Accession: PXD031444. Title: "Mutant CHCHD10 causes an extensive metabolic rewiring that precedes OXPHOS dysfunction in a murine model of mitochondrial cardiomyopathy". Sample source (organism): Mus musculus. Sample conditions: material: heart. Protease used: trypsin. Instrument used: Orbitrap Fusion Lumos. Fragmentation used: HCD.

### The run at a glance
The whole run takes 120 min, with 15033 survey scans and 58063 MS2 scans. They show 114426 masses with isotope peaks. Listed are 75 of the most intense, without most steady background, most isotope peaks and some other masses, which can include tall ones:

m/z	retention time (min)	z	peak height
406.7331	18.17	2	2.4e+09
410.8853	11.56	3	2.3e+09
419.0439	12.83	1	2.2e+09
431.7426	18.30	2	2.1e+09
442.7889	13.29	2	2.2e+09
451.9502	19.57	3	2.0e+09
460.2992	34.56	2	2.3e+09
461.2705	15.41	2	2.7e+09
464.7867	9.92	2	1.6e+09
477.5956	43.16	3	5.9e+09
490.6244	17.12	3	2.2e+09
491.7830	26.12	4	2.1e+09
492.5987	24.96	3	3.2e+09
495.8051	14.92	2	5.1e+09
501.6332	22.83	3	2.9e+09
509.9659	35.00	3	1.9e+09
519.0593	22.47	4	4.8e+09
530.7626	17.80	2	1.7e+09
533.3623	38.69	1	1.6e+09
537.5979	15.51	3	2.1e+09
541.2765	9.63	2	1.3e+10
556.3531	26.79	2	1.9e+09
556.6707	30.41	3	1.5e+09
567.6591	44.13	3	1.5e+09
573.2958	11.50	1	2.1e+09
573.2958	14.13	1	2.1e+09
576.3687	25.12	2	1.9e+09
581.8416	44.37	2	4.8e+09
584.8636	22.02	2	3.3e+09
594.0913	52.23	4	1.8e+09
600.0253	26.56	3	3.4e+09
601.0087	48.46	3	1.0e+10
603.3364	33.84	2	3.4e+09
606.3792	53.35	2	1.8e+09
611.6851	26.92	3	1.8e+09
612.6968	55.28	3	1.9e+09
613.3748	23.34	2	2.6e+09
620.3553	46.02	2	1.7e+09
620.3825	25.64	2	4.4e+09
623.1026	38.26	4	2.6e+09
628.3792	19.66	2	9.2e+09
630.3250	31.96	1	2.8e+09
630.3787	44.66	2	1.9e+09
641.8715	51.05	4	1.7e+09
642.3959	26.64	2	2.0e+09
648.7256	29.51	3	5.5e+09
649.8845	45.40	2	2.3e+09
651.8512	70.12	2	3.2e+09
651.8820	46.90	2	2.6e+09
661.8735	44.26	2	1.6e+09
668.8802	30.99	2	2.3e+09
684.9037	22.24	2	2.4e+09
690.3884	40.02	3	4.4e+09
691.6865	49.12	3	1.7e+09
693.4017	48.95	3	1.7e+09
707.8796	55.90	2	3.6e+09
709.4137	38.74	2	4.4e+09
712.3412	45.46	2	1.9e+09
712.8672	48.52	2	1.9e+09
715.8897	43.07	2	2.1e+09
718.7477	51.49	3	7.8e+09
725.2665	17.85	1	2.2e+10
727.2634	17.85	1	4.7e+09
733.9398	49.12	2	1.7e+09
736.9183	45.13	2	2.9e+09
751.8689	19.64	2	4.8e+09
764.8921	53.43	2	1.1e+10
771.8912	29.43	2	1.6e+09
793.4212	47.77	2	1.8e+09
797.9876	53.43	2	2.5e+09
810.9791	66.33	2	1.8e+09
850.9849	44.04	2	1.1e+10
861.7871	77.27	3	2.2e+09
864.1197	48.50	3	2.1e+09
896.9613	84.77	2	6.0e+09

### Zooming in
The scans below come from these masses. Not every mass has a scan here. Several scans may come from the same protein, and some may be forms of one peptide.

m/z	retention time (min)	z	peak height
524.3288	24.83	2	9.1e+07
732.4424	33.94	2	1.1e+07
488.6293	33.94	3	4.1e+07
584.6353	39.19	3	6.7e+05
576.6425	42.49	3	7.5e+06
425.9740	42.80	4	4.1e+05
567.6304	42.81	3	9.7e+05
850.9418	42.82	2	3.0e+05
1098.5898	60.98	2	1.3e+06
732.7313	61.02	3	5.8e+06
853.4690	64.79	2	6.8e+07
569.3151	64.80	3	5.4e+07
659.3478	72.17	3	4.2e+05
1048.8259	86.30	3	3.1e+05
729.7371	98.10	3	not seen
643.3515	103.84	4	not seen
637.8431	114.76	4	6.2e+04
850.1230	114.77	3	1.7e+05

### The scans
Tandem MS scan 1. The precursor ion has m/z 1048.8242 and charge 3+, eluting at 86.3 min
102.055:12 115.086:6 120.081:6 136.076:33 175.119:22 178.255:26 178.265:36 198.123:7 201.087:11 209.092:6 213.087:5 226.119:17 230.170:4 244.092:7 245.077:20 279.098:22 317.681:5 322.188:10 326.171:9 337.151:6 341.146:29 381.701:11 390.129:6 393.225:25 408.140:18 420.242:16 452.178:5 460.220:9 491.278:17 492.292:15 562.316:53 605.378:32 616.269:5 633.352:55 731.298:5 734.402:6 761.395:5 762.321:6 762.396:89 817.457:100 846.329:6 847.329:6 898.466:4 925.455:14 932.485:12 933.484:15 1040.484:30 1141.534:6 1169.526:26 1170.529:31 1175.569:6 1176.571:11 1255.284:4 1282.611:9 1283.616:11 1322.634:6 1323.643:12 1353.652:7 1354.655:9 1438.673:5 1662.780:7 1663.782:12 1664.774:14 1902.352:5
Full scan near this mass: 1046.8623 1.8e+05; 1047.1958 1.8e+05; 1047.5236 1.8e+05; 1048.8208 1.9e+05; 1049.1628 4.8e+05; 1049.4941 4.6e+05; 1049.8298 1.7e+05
Ions assigned: {"175.119": "y1", "322.188": "y2", "393.225": "y3", "492.292": "y4", "605.378": "y5", "817.457": "y7", "932.485": "y8", "1175.569": "y10", "1322.634": "y11", "1662.780": "y14", "420.242": "b1", "491.278": "b2", "562.316": "b3", "633.352": "b4", "762.396": "b5", "925.455": "b6", "1040.484": "b7", "1169.526": "b8", "1282.611": "b9", "1353.652": "b10", "734.402": "a5", "1141.534": "a8", "198.123": "PQ-CO internal", "201.087": "AE internal", "213.087": "DP internal", "226.119": "PQ internal", "244.092": "QD internal", "245.077": "DE internal", "279.098": "YD internal", "326.171": "PDI internal", "341.146": "PQD internal", "390.129": "EYD-H2O internal", "408.140": "EYD internal", "616.269": "PQDFQ internal", "731.298": "PQDFQD internal", "102.055": "imm E", "120.081": "imm F", "136.076": "imm Y", "1170.529": "b8 13C", "1283.616": "b9 13C", "1354.655": "b10 13C", "1663.782": "y14 13C", "1664.774": "y14 13C2"}
Candidates, best first: {"[TMTpro]-DAAAEYDELAEPQDFQDDPDIVAFR": "99%"}
Source protein: Dynactin subunit 4 (Dctn4, Q8CBY8)

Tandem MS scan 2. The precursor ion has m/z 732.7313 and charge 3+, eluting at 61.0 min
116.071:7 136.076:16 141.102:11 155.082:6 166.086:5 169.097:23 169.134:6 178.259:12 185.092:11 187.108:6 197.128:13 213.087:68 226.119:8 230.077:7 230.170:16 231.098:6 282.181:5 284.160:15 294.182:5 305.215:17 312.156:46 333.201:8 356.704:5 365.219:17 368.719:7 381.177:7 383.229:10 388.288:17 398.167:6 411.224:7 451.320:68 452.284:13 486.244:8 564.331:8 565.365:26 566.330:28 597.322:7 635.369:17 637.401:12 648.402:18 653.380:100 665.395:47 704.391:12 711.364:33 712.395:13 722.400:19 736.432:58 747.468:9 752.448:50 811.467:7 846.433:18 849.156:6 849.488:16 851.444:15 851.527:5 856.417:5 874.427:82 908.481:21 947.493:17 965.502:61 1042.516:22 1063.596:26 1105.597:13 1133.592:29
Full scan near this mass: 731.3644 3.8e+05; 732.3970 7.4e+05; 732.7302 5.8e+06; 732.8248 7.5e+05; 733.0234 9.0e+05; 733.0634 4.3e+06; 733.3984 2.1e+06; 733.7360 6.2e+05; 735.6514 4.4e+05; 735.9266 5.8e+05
Ions assigned: {"451.320": "y1", "653.380": "y3", "752.448": "y4", "1063.596": "y7", "452.284": "b1", "566.330": "b2", "665.395": "b3", "736.432": "b4", "908.481": "b6", "965.502": "b7", "1133.592": "b9", "635.369": "y3-H2O", "947.493": "b7-H2O", "637.401": "a3", "1105.597": "a9", "141.102": "PA-CO internal", "155.082": "GP internal", "169.097": "PA internal", "185.092": "PD-CO internal", "187.108": "VS internal", "213.087": "PD internal", "226.119": "GPA internal", "230.077": "N[Deamidated]GG internal", "312.156": "PDV internal", "381.177": "PAPD internal", "411.224": "PDVV internal", "305.215": "tag ion"}
Candidates, best first: {"[TMTpro]-FNVAN[Deamidated]GGPAPDVVSDK[TMTpro]": "99%"}
Source protein: Phosphoglucomutase-like protein 5 (Pgm5, Q8BZF8)

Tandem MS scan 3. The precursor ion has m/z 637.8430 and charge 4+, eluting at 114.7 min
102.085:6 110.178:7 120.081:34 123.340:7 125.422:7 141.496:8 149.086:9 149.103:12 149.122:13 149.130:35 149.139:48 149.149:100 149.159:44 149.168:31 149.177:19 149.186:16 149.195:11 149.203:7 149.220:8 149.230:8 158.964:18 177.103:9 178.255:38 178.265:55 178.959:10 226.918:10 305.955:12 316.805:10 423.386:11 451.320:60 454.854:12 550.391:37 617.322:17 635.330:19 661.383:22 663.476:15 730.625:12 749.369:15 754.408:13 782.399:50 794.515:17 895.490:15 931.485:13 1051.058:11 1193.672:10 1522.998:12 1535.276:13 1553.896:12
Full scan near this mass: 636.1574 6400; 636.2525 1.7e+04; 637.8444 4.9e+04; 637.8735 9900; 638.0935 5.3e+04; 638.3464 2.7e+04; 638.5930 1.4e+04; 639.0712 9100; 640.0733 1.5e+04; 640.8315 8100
Ions assigned: {"451.320": "y1", "550.391": "y2", "663.476": "y3", "794.515": "y4", "635.330": "b4", "782.399": "b5", "895.490": "b6", "617.322": "b4-H2O", "754.408": "a5", "120.081": "imm F"}
Candidates, best first: {"[TMTpro]-DGGTFISDADDVVSAMIVK[TMTpro]": "90%"}
Source protein: Protein IWS1 homolog (Iws1, Q8C1D8)

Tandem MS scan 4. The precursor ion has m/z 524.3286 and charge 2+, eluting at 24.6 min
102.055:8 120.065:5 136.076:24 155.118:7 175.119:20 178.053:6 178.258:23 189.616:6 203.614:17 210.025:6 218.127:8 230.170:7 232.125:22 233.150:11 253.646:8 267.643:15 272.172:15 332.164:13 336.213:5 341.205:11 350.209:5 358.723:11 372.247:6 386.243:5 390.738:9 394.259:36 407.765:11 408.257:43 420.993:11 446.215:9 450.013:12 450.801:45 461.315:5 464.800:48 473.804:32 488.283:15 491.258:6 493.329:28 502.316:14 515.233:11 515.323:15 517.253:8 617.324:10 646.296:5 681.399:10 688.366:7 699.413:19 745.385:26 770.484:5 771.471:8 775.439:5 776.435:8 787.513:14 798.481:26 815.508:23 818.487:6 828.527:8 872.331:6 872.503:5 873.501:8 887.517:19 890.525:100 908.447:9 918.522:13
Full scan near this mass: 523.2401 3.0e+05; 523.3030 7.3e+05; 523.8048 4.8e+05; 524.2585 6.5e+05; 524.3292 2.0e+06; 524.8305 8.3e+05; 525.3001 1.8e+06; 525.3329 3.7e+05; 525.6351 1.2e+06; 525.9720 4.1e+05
Ions assigned: {"120.065": "y1", "233.150": "y2", "461.315": "b1", "358.723": "b4++", "815.508": "b5", "408.257": "b5++", "464.800": "b6++", "102.055": "y1-H2O", "699.413": "b4-NH3", "350.209": "b4-NH3++", "798.481": "b5-NH3", "787.513": "a5", "515.323": "p-H2O++"}
Candidates, best first: {"[TMTpro]-RGPTVIT": "85%"}
Source protein: Phosphoglucomutase-like protein 5 (Pgm5, Q8BZF8)

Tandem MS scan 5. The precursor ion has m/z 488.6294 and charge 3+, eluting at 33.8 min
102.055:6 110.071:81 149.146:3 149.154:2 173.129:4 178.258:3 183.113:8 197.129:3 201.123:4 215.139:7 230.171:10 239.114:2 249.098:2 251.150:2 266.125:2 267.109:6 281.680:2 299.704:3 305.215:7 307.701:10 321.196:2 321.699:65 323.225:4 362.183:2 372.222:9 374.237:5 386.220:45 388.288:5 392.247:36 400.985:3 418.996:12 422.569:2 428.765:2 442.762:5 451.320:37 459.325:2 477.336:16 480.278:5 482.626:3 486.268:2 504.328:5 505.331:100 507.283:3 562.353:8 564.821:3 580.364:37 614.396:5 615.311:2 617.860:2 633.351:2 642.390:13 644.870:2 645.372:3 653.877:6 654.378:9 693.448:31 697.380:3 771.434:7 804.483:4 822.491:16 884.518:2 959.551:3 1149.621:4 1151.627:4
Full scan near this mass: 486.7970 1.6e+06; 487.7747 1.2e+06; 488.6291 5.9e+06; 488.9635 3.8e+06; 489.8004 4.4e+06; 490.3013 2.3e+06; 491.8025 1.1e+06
Ions assigned: {"451.320": "y1", "580.364": "y2", "693.448": "y3", "822.491": "y4", "959.551": "y5", "480.278": "y5++", "392.247": "b1", "505.331": "b2", "642.390": "b3", "321.699": "b3++", "771.434": "b4", "386.220": "b4++", "884.518": "b5", "442.762": "b5++", "507.283": "b6++", "562.353": "y2-H2O", "281.680": "y2-H2O++", "804.483": "y4-H2O", "477.336": "a2", "614.396": "a3", "482.626": "p-H2O+++", "239.114": "HE-CO internal", "249.098": "HE-H2O internal", "251.150": "IH internal", "267.109": "HE internal", "102.055": "imm E", "110.071": "imm H", "305.215": "tag ion"}
Candidates, best first: {"[TMTpro]-SIHELEK[TMTpro]": "99%"}
Source protein: Myosin-7 (Myh7, Q91Z83) (or a close relative)

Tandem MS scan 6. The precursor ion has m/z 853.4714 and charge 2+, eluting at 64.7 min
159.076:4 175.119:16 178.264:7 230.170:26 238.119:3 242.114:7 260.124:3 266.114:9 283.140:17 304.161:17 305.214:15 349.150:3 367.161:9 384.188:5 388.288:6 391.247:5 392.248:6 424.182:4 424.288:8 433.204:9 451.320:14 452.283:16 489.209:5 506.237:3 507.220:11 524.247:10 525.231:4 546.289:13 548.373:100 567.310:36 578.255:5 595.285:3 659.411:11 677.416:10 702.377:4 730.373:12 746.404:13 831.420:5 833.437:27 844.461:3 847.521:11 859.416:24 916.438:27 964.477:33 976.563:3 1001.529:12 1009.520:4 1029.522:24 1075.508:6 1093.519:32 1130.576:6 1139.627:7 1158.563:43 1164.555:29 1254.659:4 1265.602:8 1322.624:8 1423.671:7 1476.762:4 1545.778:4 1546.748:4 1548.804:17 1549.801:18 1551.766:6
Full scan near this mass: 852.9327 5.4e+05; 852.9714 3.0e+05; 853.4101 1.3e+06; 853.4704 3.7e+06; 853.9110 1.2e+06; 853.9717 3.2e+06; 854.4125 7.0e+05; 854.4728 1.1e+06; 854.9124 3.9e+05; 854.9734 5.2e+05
Ions assigned: {"451.320": "y1", "548.373": "y2", "677.416": "y3", "847.521": "y5", "976.563": "y6", "1139.627": "y7", "1254.659": "y8", "452.283": "b1", "567.310": "b2", "730.373": "b3", "859.416": "b4", "916.438": "b5", "1029.522": "b6", "1158.563": "b7", "659.411": "y3-H2O", "424.288": "a1", "702.377": "a3", "831.420": "a4", "1001.529": "a6", "1130.576": "a7", "844.461": "p-H2O++", "305.214": "tag ion"}
Candidates, best first: {"[TMTpro]-FDYEGLEPK[TMTpro]": "99%"}
Source protein: Phosphoglucomutase-like protein 5 (Pgm5, Q8BZF8)

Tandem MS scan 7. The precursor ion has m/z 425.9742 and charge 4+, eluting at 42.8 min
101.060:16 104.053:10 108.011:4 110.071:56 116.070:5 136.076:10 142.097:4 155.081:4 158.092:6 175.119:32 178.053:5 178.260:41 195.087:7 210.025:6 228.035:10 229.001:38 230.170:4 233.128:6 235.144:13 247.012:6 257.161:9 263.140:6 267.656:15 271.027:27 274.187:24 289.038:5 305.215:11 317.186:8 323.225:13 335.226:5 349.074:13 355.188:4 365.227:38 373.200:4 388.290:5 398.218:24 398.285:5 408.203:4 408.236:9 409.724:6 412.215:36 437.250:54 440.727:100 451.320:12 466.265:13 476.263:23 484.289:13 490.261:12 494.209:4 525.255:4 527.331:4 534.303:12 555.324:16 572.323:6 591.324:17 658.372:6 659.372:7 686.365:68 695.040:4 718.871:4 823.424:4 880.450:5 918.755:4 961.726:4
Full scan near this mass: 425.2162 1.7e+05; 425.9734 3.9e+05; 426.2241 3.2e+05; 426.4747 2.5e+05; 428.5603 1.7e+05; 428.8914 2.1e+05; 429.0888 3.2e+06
Ions assigned: {"175.119": "y1", "274.187": "y2", "437.250": "y3", "534.303": "y4", "267.656": "y4++", "591.324": "y5", "484.289": "b4", "555.324": "b5", "686.365": "b6", "823.424": "b7", "412.215": "b7++", "880.450": "b8", "440.727": "b8++", "490.261": "b9++", "158.092": "y1-NH3", "257.161": "y2-NH3", "527.331": "a5", "658.372": "a6", "155.081": "GP internal", "195.087": "HG internal", "235.144": "YV-CO internal", "263.140": "YV internal", "104.053": "imm M", "110.071": "imm H", "136.076": "imm Y"}
Candidates, best first: {"IRVDAMHGVMGPYVR": "99%"}
Source protein: Phosphoglucomutase-like protein 5 (Pgm5, Q8BZF8)

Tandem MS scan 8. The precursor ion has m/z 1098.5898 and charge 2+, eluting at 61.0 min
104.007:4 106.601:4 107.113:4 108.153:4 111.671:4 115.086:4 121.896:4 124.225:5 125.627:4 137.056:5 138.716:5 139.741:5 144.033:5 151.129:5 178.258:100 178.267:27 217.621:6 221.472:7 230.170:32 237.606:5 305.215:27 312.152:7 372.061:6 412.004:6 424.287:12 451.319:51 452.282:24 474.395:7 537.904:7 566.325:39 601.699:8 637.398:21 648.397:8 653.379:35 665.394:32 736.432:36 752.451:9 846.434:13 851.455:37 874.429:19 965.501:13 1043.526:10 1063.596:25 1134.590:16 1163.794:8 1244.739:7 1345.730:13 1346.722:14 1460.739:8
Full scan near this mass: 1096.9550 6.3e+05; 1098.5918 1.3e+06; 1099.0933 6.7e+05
Same neutral mass as scan 2, in a different charge state and at about the same time. The peaks in common include scan 2's b2, b3, b4, b7, y1, y3, y4 and y7.
Ions assigned: {"451.319": "y1", "653.379": "y3", "752.451": "y4", "1063.596": "y7", "1345.730": "y11", "452.282": "b1", "566.325": "b2", "665.394": "b3", "736.432": "b4", "851.455": "b5", "965.501": "b7", "424.287": "a1", "637.398": "a3", "312.152": "PDV internal", "305.215": "tag ion"}
Candidates, best first: {"[TMTpro]-FNVAN[Deamidated]GGPAPDVVSDK[TMTpro]": "99%"}
Source protein: Phosphoglucomutase-like protein 5 (Pgm5, Q8BZF8)

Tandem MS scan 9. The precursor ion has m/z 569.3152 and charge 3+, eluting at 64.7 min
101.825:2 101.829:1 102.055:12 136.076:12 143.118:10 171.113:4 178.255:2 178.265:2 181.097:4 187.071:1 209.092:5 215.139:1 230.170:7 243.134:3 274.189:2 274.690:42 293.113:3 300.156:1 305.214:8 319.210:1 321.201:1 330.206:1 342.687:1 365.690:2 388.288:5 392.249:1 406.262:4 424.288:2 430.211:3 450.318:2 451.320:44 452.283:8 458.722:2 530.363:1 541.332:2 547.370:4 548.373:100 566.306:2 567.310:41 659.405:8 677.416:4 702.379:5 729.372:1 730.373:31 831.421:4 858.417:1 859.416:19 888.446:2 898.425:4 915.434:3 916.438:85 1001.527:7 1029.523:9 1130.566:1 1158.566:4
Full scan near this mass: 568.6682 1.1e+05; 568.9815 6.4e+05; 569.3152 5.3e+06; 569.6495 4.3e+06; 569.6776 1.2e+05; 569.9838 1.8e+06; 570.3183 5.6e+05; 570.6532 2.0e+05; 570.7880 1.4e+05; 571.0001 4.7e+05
The same neutral mass as scan 6, at another charge and at about the same time. Shared peaks include scan 6's b3, b4, b5, b6, b7, y1, y2 and y3.
Ions assigned: {"451.320": "y1", "548.373": "y2", "274.690": "y2++", "677.416": "y3", "452.283": "b1", "567.310": "b2", "730.373": "b3", "859.416": "b4", "916.438": "b5", "1029.523": "b6", "1158.566": "b7", "530.363": "y2-H2O", "659.405": "y3-H2O", "330.206": "y3-H2O++", "898.425": "b5-H2O", "424.288": "a1", "702.379": "a3", "831.421": "a4", "888.446": "a5", "1001.527": "a6", "1130.566": "a7", "143.118": "GL-CO internal", "171.113": "GL internal", "187.071": "EG internal", "215.139": "LE-CO internal", "243.134": "LE internal", "293.113": "YE internal", "300.156": "EGL internal", "102.055": "imm E", "136.076": "imm Y", "305.214": "tag ion"}
Candidates, best first: {"[TMTpro]-FDYEGLEPK[TMTpro]": "99%"}
Source protein: Phosphoglucomutase-like protein 5 (Pgm5, Q8BZF8)

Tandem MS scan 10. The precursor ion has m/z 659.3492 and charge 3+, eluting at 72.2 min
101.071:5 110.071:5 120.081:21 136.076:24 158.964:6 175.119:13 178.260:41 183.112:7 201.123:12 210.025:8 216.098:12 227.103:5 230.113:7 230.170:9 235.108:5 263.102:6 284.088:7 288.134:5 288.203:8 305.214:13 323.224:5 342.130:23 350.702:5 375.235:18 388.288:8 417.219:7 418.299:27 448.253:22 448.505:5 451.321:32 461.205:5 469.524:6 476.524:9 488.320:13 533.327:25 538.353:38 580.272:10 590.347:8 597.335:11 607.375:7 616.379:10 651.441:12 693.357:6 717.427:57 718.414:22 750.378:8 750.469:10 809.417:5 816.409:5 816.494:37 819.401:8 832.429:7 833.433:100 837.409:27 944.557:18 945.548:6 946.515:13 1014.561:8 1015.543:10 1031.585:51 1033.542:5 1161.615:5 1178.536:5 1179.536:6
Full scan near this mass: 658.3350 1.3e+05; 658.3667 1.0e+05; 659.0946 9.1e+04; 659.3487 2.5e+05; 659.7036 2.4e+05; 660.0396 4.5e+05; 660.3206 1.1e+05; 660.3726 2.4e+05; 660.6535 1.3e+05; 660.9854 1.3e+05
Ions assigned: {"451.321": "y1", "538.353": "y2", "651.441": "y3", "580.272": "b2", "693.357": "b3", "750.378": "b4", "837.409": "b5", "1178.536": "b8", "819.401": "b5-H2O", "809.417": "a5", "120.081": "imm F", "305.214": "tag ion", "1179.536": "b8 13C"}
Candidates, best first: {"[TMTpro]-C[Carbamidomethyl]DLGSPEDFLSK[TMTpro]": "99%"}
Source protein: ATP-dependent RNA helicase DHX29 (Dhx29, Q6PGC1)
Probable second peptide in the scan: [TMTpro]-IDGQDISQVTQISLR [z=3] - y1 175.119, y2 288.203, y3 375.235, y4 488.320, b2 533.327, b3 590.347, y5 616.379, y6 717.427, y7 816.494, b5 833.433, y8 944.557, b6 946.515, y9 1031.585, b8 1161.615

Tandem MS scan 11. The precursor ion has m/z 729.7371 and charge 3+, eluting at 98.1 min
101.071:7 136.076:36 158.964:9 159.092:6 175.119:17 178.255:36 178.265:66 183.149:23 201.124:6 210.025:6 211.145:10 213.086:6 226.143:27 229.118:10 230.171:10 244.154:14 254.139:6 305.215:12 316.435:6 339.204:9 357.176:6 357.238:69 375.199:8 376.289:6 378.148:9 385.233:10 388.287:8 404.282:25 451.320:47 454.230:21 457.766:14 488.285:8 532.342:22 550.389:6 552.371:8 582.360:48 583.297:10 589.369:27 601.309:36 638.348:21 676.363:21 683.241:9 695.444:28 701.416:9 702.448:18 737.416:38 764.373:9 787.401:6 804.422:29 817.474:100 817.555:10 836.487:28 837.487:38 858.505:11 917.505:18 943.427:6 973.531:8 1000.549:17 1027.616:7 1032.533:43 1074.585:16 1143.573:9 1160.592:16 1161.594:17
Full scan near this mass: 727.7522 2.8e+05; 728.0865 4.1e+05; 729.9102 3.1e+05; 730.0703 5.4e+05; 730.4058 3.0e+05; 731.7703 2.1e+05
Ions assigned: {"175.119": "y1", "375.199": "y3", "488.285": "y4", "676.363": "y6", "804.422": "y7", "917.505": "y8", "1032.533": "y9", "1160.592": "y10", "404.282": "b1", "532.342": "b2", "589.369": "b3", "702.448": "b4", "817.474": "b5", "1027.616": "b7", "787.401": "y7-NH3", "1143.573": "y10-NH3", "376.289": "a1", "339.204": "PLQ internal", "357.176": "LQD internal", "454.230": "DPLQ internal", "101.071": "imm Q", "305.215": "tag ion", "1161.594": "y10 13C"}
Candidates, best first: {"[TMTpro]-VQGLDPLQDLQSTLAER": "99%"}
Source protein: Ankyrin repeat and BTB/POZ domain-containing protein 2 (Abtb2, Q7TQI7)

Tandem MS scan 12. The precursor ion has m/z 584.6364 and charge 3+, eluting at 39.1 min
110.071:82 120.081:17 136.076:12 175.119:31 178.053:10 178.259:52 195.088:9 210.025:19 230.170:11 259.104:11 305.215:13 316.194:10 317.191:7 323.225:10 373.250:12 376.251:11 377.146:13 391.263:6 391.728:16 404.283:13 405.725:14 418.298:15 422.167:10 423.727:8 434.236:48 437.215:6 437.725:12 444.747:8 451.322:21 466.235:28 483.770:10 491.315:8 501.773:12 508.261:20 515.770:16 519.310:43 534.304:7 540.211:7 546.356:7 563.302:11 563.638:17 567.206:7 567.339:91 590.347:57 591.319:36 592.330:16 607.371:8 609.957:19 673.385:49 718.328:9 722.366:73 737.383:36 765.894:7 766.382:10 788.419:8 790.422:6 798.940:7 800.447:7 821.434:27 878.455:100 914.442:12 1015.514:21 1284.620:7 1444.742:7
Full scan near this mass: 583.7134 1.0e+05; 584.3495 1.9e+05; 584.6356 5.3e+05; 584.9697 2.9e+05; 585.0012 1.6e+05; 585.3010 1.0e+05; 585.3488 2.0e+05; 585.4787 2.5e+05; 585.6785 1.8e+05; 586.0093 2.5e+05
Against scan 7, the neutral mass is about 51.02 Da heavier. Shared peaks include scan 7's y1, y4 and y5. Shifted by that mass, divided by the ion's charge: that scan's b6 to 737.383 (b4 here), b7++ to 437.725 (b5++ here), b8++ to 466.235 (b6++ here), b9++ to 515.770 (b7++ here).
Ions assigned: {"175.119": "y1", "534.304": "y4", "591.319": "y5", "722.366": "y6", "821.434": "y7", "878.455": "y8", "1015.514": "y9", "508.261": "y9++", "404.283": "b1", "519.310": "b2", "590.347": "b3", "737.383": "b4", "437.725": "b5++", "466.235": "b6++", "515.770": "b7++", "1284.620": "y12-CH4SO", "673.385": "b4-CH4SO", "491.315": "a2", "563.302": "p-CH4SO+++", "195.088": "HG internal", "110.071": "imm H", "136.076": "imm Y", "305.215": "tag ion", "563.638": "p-CH4SO+++ 13C"}
Candidates, best first: {"[TMTpro]-VDAM[Oxidation]HGVMGPYVR": "99%"}
Source protein: Phosphoglucomutase-like protein 5 (Pgm5, Q8BZF8)

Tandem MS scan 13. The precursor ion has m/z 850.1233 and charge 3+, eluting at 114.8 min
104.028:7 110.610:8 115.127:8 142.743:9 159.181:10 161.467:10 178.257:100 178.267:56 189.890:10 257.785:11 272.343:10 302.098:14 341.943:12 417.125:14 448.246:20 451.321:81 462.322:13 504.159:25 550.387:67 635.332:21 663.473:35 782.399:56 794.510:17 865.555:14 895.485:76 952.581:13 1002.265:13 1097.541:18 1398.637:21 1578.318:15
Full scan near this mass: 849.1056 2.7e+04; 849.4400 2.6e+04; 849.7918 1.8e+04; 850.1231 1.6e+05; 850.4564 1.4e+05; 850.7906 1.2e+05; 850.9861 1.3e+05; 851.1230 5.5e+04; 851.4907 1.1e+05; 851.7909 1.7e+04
The same neutral mass as scan 3, at another charge and at about the same time. Recurring here: that scan's b4, b5, b6, y1, y2, y3 and y4.
Ions assigned: {"451.321": "y1", "550.387": "y2", "663.473": "y3", "794.510": "y4", "865.555": "y5", "952.581": "y6", "635.332": "b4", "782.399": "b5", "895.485": "b6", "1097.541": "b8", "1398.637": "b11", "302.098": "DAD internal", "417.125": "DADD internal"}
Candidates, best first: {"[TMTpro]-DGGTFISDADDVVSAMIVK[TMTpro]": "99%"}
Source protein: Protein IWS1 homolog (Iws1, Q8C1D8)

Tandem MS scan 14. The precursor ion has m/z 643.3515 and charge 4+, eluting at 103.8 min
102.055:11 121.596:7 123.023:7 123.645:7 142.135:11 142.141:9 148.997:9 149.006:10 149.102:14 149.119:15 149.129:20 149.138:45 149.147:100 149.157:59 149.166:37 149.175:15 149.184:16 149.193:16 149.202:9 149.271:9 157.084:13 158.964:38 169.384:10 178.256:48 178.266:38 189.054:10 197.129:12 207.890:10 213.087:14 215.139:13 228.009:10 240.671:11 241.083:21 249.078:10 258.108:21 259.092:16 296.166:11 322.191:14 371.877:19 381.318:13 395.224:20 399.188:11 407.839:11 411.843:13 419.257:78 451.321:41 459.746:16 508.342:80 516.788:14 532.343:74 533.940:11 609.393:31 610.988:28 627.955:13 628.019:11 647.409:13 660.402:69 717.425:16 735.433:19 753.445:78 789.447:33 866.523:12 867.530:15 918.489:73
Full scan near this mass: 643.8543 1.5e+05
Ions assigned: {"451.321": "y1", "508.342": "y2", "609.393": "y3", "753.445": "y5", "866.523": "y6", "419.257": "b1", "532.343": "b2", "660.402": "b3", "789.447": "b4", "918.489": "b5", "735.433": "y5-H2O", "102.055": "imm E"}
Candidates, best first: {"[TMTpro]-NLQEEISDLTEQLGSTGK[TMTpro]": "99%"}
Source protein: Myosin-7 (Myh7, Q91Z83)

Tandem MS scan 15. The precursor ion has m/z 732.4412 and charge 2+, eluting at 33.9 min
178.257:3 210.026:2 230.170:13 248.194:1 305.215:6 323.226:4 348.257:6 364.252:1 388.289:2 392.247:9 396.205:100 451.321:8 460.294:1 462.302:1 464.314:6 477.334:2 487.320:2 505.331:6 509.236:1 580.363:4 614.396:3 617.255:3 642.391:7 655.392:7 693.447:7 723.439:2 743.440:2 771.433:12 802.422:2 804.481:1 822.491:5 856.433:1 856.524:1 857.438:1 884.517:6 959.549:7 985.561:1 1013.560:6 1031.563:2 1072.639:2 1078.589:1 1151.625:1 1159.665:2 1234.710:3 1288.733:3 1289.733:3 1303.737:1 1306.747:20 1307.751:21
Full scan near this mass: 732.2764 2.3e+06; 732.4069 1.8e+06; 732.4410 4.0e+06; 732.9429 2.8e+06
Same neutral mass as scan 5, in a different charge state and at about the same time. The peaks in common include that scan's b3, b4, b5, y1, y2, y3, y4 and y5.
Ions assigned: {"451.321": "y1", "580.363": "y2", "693.447": "y3", "822.491": "y4", "959.549": "y5", "1072.639": "y6", "392.247": "b1", "505.331": "b2", "642.391": "b3", "771.433": "b4", "884.517": "b5", "1013.560": "b6", "804.481": "y4-H2O", "487.320": "b2-H2O", "364.252": "a1", "477.334": "a2", "614.396": "a3", "743.440": "a4", "856.524": "a5", "985.561": "a6", "723.439": "p-H2O++", "509.236": "HELE internal", "305.215": "tag ion"}
Candidates, best first: {"[TMTpro]-SIHELEK[TMTpro]": "99%"}
Source protein: Myosin-7 (Myh7, Q91Z83) (or a close relative)

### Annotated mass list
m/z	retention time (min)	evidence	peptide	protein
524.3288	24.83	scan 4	[TMTpro]-RGPTVIT	Pgm5
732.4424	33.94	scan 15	[TMTpro]-SIHELEK[TMTpro]	Myh7 (or a close relative)
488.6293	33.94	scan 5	[TMTpro]-SIHELEK[TMTpro]	Myh7 (or a close relative)
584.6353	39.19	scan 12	[TMTpro]-VDAM[Oxidation]HGVMGPYVR	Pgm5
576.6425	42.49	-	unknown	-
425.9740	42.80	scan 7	IRVDAMHGVMGPYVR	Pgm5
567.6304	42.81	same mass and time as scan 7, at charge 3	IRVDAMHGVMGPYVR	Pgm5
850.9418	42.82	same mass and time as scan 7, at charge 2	IRVDAMHGVMGPYVR	Pgm5
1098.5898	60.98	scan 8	[TMTpro]-FNVAN[Deamidated]GGPAPDVVSDK[TMTpro]	Pgm5
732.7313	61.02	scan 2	[TMTpro]-FNVAN[Deamidated]GGPAPDVVSDK[TMTpro]	Pgm5
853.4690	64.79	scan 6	[TMTpro]-FDYEGLEPK[TMTpro]	Pgm5
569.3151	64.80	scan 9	[TMTpro]-FDYEGLEPK[TMTpro]	Pgm5
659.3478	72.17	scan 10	[TMTpro]-C[Carbamidomethyl]DLGSPEDFLSK[TMTpro]	Dhx29
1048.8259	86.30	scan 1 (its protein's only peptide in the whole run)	[TMTpro]-DAAAEYDELAEPQDFQDDPDIVAFR	Dctn4 (rests on one peptide)
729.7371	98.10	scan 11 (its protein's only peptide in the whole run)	[TMTpro]-VQGLDPLQDLQSTLAER	Abtb2 (rests on one peptide)
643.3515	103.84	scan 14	[TMTpro]-NLQEEISDLTEQLGSTGK[TMTpro]	Myh7
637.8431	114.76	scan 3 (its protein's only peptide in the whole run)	[TMTpro]-DGGTFISDADDVVSAMIVK[TMTpro]	Iws1 (rests on one peptide)
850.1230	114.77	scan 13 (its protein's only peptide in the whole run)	[TMTpro]-DGGTFISDADDVVSAMIVK[TMTpro]	Iws1 (rests on one peptide)

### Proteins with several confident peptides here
- Scans 2, 4, 6, 7, 8, 9 and 12: 5 peptides of Phosphoglucomutase-like protein 5 (Pgm5, Q8BZF8). These scans cover residues 136-151, 225-239, 433-441 and 561-567 of its 567 residues.
- Scans 5, 14 and 15: 2 peptides of Myosin-7 (Myh7, Q91Z83). These scans cover residues 1504-1528 of its 1935 residues. 1 of the peptides could also come from a close relative.